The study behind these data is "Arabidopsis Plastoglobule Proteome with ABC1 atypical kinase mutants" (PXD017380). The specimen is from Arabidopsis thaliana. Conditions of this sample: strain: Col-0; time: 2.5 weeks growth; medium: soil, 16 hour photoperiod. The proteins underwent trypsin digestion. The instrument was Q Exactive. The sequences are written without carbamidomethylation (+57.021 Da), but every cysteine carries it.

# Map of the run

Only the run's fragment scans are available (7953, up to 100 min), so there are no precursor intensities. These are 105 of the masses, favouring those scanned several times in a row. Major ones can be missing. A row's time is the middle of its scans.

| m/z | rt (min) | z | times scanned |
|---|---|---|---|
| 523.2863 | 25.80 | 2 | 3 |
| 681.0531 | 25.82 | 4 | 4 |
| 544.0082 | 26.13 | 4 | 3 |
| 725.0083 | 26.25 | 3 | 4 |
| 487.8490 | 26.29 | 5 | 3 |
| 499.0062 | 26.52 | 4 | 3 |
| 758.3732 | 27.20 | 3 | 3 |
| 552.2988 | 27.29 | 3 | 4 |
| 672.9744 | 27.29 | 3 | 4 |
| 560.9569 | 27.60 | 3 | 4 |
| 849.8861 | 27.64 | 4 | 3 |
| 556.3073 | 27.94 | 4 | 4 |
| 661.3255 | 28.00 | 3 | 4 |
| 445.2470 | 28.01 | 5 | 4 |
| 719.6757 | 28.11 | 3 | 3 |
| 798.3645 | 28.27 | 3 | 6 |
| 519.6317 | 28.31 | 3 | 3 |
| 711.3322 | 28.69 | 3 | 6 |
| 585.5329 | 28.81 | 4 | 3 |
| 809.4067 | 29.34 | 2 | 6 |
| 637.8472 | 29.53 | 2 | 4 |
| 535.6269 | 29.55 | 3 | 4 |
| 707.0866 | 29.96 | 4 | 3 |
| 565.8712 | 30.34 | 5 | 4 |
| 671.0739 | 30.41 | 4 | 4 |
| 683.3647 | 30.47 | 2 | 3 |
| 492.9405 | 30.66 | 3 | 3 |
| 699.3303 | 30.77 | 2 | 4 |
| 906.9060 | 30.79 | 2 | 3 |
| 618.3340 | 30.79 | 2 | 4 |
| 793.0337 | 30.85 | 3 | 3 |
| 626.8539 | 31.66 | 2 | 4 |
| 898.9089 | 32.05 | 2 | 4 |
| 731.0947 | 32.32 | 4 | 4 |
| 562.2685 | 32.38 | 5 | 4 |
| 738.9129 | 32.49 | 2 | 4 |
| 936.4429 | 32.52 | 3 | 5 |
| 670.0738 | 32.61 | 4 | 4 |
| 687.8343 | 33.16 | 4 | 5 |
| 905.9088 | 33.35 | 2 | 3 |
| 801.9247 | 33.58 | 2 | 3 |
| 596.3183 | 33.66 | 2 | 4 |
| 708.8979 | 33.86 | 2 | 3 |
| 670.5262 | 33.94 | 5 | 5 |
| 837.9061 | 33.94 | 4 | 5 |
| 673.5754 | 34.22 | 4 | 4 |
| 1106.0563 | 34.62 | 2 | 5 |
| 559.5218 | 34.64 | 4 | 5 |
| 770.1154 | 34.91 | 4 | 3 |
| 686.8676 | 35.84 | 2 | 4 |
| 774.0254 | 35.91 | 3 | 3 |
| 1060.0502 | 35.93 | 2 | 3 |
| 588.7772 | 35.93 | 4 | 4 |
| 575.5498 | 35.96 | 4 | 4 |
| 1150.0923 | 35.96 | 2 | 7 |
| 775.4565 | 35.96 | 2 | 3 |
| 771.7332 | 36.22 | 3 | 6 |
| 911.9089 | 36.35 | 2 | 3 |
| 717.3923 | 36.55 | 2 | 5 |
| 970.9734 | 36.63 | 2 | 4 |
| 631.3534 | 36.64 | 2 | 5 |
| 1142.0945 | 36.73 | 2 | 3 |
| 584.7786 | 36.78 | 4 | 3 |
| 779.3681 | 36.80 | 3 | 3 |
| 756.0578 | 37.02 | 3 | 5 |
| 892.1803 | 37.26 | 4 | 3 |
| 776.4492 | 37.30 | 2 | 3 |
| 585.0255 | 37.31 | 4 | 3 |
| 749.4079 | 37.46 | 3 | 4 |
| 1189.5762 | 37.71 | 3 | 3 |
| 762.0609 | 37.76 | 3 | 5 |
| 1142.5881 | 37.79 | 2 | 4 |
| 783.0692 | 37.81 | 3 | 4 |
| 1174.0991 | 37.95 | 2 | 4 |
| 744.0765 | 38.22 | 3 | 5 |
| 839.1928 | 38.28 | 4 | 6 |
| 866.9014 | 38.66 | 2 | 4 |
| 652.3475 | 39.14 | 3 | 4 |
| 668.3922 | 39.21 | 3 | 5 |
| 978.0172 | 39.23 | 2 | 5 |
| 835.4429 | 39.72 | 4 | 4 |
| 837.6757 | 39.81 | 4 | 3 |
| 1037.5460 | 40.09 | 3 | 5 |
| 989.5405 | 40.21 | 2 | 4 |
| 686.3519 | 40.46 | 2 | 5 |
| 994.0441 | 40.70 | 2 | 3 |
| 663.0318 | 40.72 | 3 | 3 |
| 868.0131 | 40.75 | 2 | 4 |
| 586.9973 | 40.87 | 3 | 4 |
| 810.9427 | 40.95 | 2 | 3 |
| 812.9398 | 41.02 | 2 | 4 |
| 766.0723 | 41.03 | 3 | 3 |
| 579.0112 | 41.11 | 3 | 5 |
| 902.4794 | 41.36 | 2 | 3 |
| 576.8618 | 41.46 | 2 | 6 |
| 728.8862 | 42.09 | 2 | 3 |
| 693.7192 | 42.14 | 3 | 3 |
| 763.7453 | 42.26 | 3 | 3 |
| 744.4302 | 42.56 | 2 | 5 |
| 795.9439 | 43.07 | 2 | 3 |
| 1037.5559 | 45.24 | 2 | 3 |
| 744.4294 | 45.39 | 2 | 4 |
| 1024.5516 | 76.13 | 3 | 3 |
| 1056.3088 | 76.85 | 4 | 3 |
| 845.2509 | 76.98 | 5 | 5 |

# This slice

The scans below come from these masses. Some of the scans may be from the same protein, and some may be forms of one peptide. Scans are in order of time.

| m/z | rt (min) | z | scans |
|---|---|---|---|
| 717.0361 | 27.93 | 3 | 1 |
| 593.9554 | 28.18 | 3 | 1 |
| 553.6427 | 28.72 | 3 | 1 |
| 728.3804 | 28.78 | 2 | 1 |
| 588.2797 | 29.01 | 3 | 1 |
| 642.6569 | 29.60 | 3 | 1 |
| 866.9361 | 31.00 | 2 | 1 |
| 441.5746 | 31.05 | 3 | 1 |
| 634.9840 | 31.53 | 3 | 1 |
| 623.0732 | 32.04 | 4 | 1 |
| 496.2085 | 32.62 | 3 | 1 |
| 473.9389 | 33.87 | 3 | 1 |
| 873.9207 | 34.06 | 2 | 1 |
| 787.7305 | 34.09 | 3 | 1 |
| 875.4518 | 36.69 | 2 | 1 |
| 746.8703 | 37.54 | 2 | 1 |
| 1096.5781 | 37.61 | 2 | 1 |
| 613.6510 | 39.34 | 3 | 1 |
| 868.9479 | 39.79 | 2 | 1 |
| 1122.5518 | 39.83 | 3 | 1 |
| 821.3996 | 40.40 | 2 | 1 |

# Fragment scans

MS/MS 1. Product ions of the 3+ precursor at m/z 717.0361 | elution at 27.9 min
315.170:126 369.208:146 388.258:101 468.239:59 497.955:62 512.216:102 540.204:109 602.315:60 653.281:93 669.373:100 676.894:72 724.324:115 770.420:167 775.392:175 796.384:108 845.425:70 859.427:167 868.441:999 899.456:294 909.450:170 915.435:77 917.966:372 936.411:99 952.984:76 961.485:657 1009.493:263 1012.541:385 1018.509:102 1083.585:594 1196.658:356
Ion assignments:
  388.258 y4
  669.373 y7
  770.420 y8
  899.456 y9
  1012.541 y10
  1083.585 y11
  1196.658 y12
  775.392 y15²⁺
  868.441 y17²⁺
  917.966 y18²⁺
  961.485 y19²⁺
  1018.509 y20²⁺
  315.170 b3
  859.427 y17-H2O²⁺
  909.450 y18-NH3²⁺
  952.984 y19-NH3²⁺
  1009.493 y20-H2O²⁺
  936.411 b9-NH3
Top hit: LNSVGEESHLAIETSGHGALK (99%)

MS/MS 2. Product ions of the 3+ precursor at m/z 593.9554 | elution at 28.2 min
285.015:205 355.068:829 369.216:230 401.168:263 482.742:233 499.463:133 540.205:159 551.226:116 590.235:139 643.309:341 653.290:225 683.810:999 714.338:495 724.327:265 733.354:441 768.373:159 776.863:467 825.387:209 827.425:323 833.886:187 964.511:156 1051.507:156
Relative to scan 1, the neutral mass is about 369.24 Da lighter. Moved by the same mass, divided by the ion's charge: that scan's y10 to 643.309 (y6 here), y11 to 714.338 (y7 here), y12 to 827.425 (y8 here), y17²⁺ to 683.810 (y13²⁺ here), y18²⁺ to 733.354 (y14²⁺ here).
Ion assignments:
  643.309 y6
  714.338 y7
  827.425 y8
  482.742 y9²⁺
  1051.507 y10
  683.810 y13²⁺
  733.354 y14²⁺
  776.863 y15²⁺
  833.886 y16²⁺
  825.387 y16-NH3²⁺
Top hit: LNSVGEESHLAIETSGH (99%)

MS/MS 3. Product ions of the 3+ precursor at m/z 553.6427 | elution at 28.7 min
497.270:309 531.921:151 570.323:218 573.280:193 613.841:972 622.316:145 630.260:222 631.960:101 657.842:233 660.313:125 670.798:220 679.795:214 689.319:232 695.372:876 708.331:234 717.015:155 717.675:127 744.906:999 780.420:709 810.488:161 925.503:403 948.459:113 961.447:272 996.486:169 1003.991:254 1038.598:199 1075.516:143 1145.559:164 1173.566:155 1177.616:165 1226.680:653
Ion assignments:
  810.488 y7
  925.503 y8
  1038.598 y9
  570.323 y10²⁺
  1226.680 y11
  613.841 y11²⁺
  695.372 y12²⁺
  744.906 y13²⁺
  780.420 y14²⁺
  1075.516 b10-NH3
Top hit: VAVYSTIDKDALHVK (99%)

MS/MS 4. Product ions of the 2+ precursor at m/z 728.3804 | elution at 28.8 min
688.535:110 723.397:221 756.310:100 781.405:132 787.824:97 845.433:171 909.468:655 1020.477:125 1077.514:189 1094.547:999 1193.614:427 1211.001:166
Ion assignments:
  723.397 y7
  909.468 y9
  1094.547 y11
  1193.614 y12
  1077.514 y11-NH3
Top hit: VYVGQGESGVAYVK (90%)

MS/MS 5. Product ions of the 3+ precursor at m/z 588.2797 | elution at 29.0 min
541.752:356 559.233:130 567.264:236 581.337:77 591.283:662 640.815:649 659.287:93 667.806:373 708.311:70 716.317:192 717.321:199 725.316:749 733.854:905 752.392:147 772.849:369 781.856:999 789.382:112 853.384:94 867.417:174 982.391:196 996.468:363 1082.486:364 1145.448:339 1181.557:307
Ion assignments:
  581.337 y5
  752.392 y7
  867.417 y8
  996.468 y9
  567.264 y10²⁺
  667.806 y12²⁺
  725.316 y13²⁺
  781.856 y14²⁺
  659.287 y12-NH3²⁺
  716.317 y13-H2O²⁺
  772.849 y14-H2O²⁺
Top hit: SLLDSNHEDGNYISAK (99%)

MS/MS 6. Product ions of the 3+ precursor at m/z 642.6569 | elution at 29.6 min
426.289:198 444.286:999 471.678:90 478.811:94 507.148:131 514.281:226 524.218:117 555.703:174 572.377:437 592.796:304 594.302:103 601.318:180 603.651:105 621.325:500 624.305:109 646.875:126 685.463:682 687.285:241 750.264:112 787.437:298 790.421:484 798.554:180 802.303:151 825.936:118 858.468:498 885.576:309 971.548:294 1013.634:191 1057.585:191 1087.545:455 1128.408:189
Ion assignments:
  444.286 y4
  572.377 y5
  685.463 y6
  798.554 y7
  885.576 y8
  478.811 y9²⁺
  1013.634 y10
  507.148 b4
  750.264 b6
  1128.408 b10
  555.703 b10-H2O²⁺
  621.325 p-CH4SO³⁺
Top hit: M(ox)EDDKDYGASLLKPISK (99%)

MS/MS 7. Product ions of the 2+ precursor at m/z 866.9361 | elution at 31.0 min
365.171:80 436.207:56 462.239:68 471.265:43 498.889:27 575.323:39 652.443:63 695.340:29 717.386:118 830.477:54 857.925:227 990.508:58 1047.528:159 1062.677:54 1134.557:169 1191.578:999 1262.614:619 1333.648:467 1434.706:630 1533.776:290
Ion assignments:
  462.239 y4
  575.323 y5
  717.386 y7
  830.477 y8
  990.508 y9
  1047.528 y10
  1134.557 y11
  1191.578 y12
  1262.614 y13
  1333.648 y14
  1434.706 y15
  1533.776 y16
  471.265 b5
  857.925 p-H2O²⁺
Top hit: QAVTAAGSGCIAALSAER (99%)

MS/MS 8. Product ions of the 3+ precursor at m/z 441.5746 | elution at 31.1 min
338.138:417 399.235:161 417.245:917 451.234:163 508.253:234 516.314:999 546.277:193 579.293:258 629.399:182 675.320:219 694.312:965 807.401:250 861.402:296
Ion assignments:
  417.245 y3
  516.314 y4
  629.399 y5
  451.234 b4
  508.253 b5
  579.293 b6
  694.312 b7
  807.401 b8
  399.235 y3-H2O
Top hit: AHELGADLVEIR (99%)

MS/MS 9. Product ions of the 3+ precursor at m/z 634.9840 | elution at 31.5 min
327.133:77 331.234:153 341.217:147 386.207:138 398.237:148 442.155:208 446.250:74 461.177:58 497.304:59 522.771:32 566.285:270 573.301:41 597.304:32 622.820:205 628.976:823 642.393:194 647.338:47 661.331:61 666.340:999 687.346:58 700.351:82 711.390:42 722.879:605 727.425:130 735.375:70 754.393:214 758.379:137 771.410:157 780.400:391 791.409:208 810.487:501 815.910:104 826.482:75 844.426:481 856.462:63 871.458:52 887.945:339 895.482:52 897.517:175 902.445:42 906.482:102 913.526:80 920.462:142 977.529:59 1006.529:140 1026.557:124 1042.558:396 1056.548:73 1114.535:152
Ion assignments:
  446.250 y3
  771.410 y6
  386.207 y6²⁺
  522.771 y8²⁺
  566.285 y9²⁺
  622.820 y10²⁺
  666.340 y11²⁺
  722.879 y12²⁺
  780.400 y13²⁺
  815.910 y14²⁺
  844.426 y15²⁺
  887.945 y16²⁺
  754.393 y6-NH3
  327.133 b4-NH3
  442.155 b5-NH3
  1114.535 b11-H2O
  628.976 p-H2O³⁺
Top hit: QSGADISISCIPIDDRR (99%)

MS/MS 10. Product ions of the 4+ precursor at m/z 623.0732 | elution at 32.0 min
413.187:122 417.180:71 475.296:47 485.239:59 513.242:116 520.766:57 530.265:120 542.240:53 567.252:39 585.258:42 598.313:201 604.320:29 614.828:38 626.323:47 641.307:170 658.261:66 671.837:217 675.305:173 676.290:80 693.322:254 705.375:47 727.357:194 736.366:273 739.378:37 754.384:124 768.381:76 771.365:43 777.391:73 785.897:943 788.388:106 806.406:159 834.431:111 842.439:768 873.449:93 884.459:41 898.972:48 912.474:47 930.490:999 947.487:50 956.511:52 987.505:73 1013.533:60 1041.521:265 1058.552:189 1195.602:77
Ion assignments:
  475.296 y4
  604.320 y5
  705.375 y6
  930.490 y8
  1058.552 y9
  1195.602 y10
  598.313 y10²⁺
  671.837 y11²⁺
  736.366 y12²⁺
  785.897 y13²⁺
  842.439 y14²⁺
  898.972 y15²⁺
  693.322 b6
  806.406 b7
  912.474 y8-H2O
  1041.521 y9-NH3
  520.766 y9-H2O²⁺
  727.357 y12-H2O²⁺
  777.391 y13-NH3²⁺
  947.487 y16-NH3²⁺
  675.305 b6-H2O
  676.290 b6-NH3
  788.388 b7-H2O
  513.242 internal VEFH
  542.240 internal EFHQ
Top hit: YLTSNNLLVEFHQPQTEEAKK (99%)

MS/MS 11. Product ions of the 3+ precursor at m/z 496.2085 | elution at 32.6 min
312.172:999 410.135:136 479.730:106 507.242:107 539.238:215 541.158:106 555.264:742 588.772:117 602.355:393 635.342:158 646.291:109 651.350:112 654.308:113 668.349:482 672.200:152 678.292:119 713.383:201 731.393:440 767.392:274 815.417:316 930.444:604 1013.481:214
Ion assignments:
  555.264 y4
  668.349 y5
  815.417 y6
  930.444 y7
  539.238 y8²⁺
  678.292 y10²⁺
  410.135 b3
  672.200 b5
  1013.481 y8-CH4SO
  507.242 y8-CH4SO²⁺
  646.291 y10-CH4SO²⁺
  541.158 internal DYM(ox)D
Top hit: MDYM(ox)DFIQDHR (95%)

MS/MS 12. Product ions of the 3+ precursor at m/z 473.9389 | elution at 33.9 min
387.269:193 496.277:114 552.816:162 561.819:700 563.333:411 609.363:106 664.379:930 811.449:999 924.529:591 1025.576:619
Ion assignments:
  563.333 y4
  664.379 y5
  811.449 y6
  924.529 y7
  1025.576 y8
  561.819 y9²⁺
  496.277 b5
  609.363 b6
  552.816 y9-H2O²⁺
Top hit: SPLPTLFTYRPK (99%)

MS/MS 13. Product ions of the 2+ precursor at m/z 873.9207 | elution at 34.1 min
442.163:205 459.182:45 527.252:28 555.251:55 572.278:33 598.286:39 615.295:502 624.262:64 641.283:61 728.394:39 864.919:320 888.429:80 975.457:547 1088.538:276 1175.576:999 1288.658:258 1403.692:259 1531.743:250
Ion assignments:
  728.394 y6
  888.429 y7
  975.457 y8
  1088.538 y9
  1175.576 y10
  1288.658 y11
  1403.692 y12
  1531.743 y14
  459.182 b5
  572.278 b6
  598.286 y5-NH3
  442.163 b5-NH3
  555.251 b6-NH3
  641.283 b7-H2O
  864.919 p-H2O²⁺
Top hit: QSGADISISCIPIDDR (99%)

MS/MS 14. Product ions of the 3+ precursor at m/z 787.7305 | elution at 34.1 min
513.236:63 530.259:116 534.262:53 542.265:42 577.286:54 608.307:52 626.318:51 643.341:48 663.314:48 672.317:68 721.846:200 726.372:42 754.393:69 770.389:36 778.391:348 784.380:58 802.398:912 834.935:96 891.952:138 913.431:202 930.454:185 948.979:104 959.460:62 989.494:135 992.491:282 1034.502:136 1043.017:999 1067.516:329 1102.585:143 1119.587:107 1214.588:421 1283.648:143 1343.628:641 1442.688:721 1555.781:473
Against scan 10, this peptide measures about 128.09 Da lighter. Moved by the same mass, divided by the ion's charge: that scan's y6 to 577.286 (y5 here), y8 to 802.398 (y7 here), y9 to 930.454 (y8 here), y10 to 1067.516 (y9 here), y10²⁺ to 534.262 (y9²⁺ here).
Ion assignments:
  577.286 y5
  802.398 y7
  930.454 y8
  1067.516 y9
  534.262 y9²⁺
  1214.588 y10
  1343.628 y11
  672.317 y11²⁺
  1442.688 y12
  721.846 y12²⁺
  1555.781 y13
  778.391 y13²⁺
  834.935 y14²⁺
  891.952 y15²⁺
  948.979 y16²⁺
  992.491 y17²⁺
  1043.017 y18²⁺
  784.380 y7-H2O
  913.431 y8-NH3
  663.314 y11-H2O²⁺
  1034.502 y18-NH3²⁺
Top hit: YLTSNNLLVEFHQPQTEEAK (99%)

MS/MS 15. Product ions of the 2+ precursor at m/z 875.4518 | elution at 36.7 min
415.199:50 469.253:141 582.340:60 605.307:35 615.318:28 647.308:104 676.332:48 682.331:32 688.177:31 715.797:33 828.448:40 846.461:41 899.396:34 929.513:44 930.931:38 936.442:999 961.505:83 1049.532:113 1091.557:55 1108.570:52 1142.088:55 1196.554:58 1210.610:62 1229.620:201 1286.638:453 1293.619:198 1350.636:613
Ion assignments:
  936.442 y8
  1049.532 y9
  1196.554 y10
  1293.619 y11
  647.308 y11²⁺
  1350.636 y12
  1229.620 y11-CH4SO
  1286.638 y12-CH4SO
  415.199 internal IGPM(ox)
Top hit: ATLIGPM(ox)IPSAYLDDR isolated at M+1 (90%)

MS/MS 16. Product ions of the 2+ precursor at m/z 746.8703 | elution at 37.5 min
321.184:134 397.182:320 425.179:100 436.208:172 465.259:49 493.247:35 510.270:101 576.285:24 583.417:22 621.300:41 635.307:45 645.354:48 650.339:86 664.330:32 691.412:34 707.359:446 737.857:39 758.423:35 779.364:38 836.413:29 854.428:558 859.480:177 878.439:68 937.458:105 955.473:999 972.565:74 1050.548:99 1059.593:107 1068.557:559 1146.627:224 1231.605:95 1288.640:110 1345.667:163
Ion assignments:
  436.208 y4
  650.339 y6
  707.359 y7
  854.428 y8
  955.473 y9
  1068.557 y10
  1231.605 y11
  1288.640 y12
  1345.667 y13
  425.179 b4
  836.413 y8-H2O
  937.458 y9-H2O
  1050.548 y10-H2O
  664.330 y13-H2O²⁺
  621.300 b6-H2O
  737.857 p-H2O²⁺
Top hit: FGGYLTFGTLDSSK (99%)

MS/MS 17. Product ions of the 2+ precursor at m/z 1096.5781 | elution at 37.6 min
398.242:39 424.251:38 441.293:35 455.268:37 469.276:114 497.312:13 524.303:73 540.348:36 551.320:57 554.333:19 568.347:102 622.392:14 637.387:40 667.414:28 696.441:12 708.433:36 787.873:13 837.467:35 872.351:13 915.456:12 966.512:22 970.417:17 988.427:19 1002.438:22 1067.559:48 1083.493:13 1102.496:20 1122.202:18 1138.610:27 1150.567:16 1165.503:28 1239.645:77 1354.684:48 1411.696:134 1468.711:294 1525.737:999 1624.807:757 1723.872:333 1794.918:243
Ion assignments:
  524.303 y4
  637.387 y5
  708.433 y6
  837.467 y7
  966.512 y8
  1067.559 y9
  1138.610 y10
  1239.645 y11
  1354.684 y12
  1411.696 y13
  1468.711 y14
  1525.737 y15
  1624.807 y16
  1723.872 y17
  1794.918 y18
  398.242 b4
  469.276 b5
  568.347 b6
  667.414 b7
  551.320 b6-NH3
  540.348 a6
Top hit: GQVLAVVGGGDTATEEALYLTK (99%)

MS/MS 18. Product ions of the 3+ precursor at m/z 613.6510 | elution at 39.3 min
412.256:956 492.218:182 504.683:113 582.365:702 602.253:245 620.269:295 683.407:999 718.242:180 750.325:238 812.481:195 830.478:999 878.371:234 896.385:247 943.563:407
Ion assignments:
  412.256 y4
  582.365 y6
  683.407 y7
  830.478 y8
  943.563 y9
  492.218 b4
  620.269 b5
  896.385 b7
  812.481 y8-H2O
  602.253 b5-H2O
  878.371 b7-H2O
Top hit: QAYEQFEIFTGLPAPK (90%)

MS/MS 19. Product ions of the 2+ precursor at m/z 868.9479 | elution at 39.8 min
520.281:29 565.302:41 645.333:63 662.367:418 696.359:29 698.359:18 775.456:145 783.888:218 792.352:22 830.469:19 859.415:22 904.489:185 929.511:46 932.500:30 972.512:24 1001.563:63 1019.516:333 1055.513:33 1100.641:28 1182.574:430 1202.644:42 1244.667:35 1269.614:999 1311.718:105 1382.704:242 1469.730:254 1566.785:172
Ion assignments:
  565.302 y5
  662.367 y6
  775.456 y7
  904.489 y8
  1019.516 y9
  1182.574 y10
  1269.614 y11
  1382.704 y12
  1469.730 y13
  1566.785 y14
  783.888 y14²⁺
  645.333 y6-NH3
Top hit: GLPSLSYDELPSFVGR (99%)

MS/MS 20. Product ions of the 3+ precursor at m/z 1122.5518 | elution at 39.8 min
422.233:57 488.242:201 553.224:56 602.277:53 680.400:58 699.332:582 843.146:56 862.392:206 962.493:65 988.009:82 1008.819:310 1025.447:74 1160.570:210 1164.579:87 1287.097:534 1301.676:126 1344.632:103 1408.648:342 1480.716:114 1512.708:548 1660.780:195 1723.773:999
Ion assignments:
  488.242 y4
  602.277 y5
  699.332 y6
  1160.570 y10
  1723.773 y15
  862.392 y15²⁺
  1287.097 y23²⁺
  1512.708 y28²⁺
  1008.819 y28³⁺
  680.400 b7
  553.224 internal PNPED
Top hit: VLEPLGAITSGSQFLEPDGM(ox)FPNHIPNPEDK (90%)

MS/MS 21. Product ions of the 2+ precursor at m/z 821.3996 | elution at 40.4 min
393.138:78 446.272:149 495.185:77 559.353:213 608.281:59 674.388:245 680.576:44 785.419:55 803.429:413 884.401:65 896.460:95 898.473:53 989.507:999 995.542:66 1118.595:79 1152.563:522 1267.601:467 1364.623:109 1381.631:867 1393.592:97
Ion assignments:
  446.272 y4
  559.353 y5
  674.388 y6
  803.429 y7
  989.507 y8
  1152.563 y9
  1267.601 y10
  1381.631 y11
  785.419 y7-H2O
  1364.623 y11-NH3
  393.138 internal NDY
Top hit: LFNDYWEDIGTIR (99%)

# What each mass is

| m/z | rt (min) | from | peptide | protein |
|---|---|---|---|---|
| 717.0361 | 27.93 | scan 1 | LNSVGEESHLAIETSGHGALK | phosphoglucomutase (alpha-D-glucose-1,6-bisphosphate-dependent) (A0A1P8BGI7) |
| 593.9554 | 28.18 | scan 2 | LNSVGEESHLAIETSGH | phosphoglucomutase (alpha-D-glucose-1,6-bisphosphate-dependent) (A0A1P8BGI7) |
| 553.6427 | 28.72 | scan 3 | VAVYSTIDKDALHVK | CAC2 |
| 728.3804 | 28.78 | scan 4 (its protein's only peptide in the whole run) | VYVGQGESGVAYVK | MBP1 (rests on one peptide) |
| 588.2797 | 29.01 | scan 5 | SLLDSNHEDGNYISAK | GLT1 |
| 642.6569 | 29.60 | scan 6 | M(ox)EDDKDYGASLLKPISK | UGT74B1 |
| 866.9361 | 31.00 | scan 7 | QAVTAAGSGCIAALSAER | NTRC |
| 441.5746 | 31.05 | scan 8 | AHELGADLVEIR | EMB3004 |
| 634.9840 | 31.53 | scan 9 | QSGADISISCIPIDDRR | ADG2 |
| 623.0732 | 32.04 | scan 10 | YLTSNNLLVEFHQPQTEEAKK | NTRC |
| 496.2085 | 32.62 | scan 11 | MDYM(ox)DFIQDHR | ADG2 |
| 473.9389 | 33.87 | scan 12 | SPLPTLFTYRPK | EMB3004 |
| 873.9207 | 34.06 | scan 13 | QSGADISISCIPIDDR | ADG2 |
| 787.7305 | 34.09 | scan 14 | YLTSNNLLVEFHQPQTEEAK | NTRC |
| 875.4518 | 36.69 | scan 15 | ATLIGPM(ox)IPSAYLDDR isolated at M+1 | UGT74B1 |
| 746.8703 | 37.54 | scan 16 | FGGYLTFGTLDSSK | EMB3004 |
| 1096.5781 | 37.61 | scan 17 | GQVLAVVGGGDTATEEALYLTK | NTRC |
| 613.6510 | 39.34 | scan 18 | QAYEQFEIFTGLPAPK | EMB3004 |
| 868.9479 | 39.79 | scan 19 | GLPSLSYDELPSFVGR | UGT74B1 |
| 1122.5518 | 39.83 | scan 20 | VLEPLGAITSGSQFLEPDGM(ox)FPNHIPNPEDK | phosphoglucomutase (alpha-D-glucose-1,6-bisphosphate-dependent) (A0A1P8BGI7) |
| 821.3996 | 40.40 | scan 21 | LFNDYWEDIGTIR | ADG2 |

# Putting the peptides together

- Scans 1, 2 and 20: 3 peptides of phosphoglucomutase (alpha-D-glucose-1,6-bisphosphate-dependent) (At5g17530, A0A1P8BGI7). These scans cover residues 307-337 and 436-456 of its 638 residues.
- Scans 6, 15 and 19: 3 peptides of UDP-glycosyltransferase 74B1 (UGT74B1, O48676). These scans cover residues 167-182 and 231-263 of its 460 residues.
- Scans 7, 10, 14 and 17: 4 peptides of NADPH-dependent thioredoxin reductase 3 (NTRC, O22229). These scans cover residues 229-250 and 372-410 of its 529 residues.
- Scans 8, 12, 16 and 18: 4 peptides of Bifunctional 3-dehydroquinate dehydratase/shikimate dehydrogenase, chloroplastic (EMB3004, Q9SQT8). These scans cover residues 115-126, 146-157, 285-298 and 578-593 of its 603 residues.
- Scans 9, 11, 13 and 21: 4 peptides of Glucose-1-phosphate adenylyltransferase large subunit 1, chloroplastic (ADG2, P55229). These scans cover residues 223-250 and 345-357 of its 522 residues.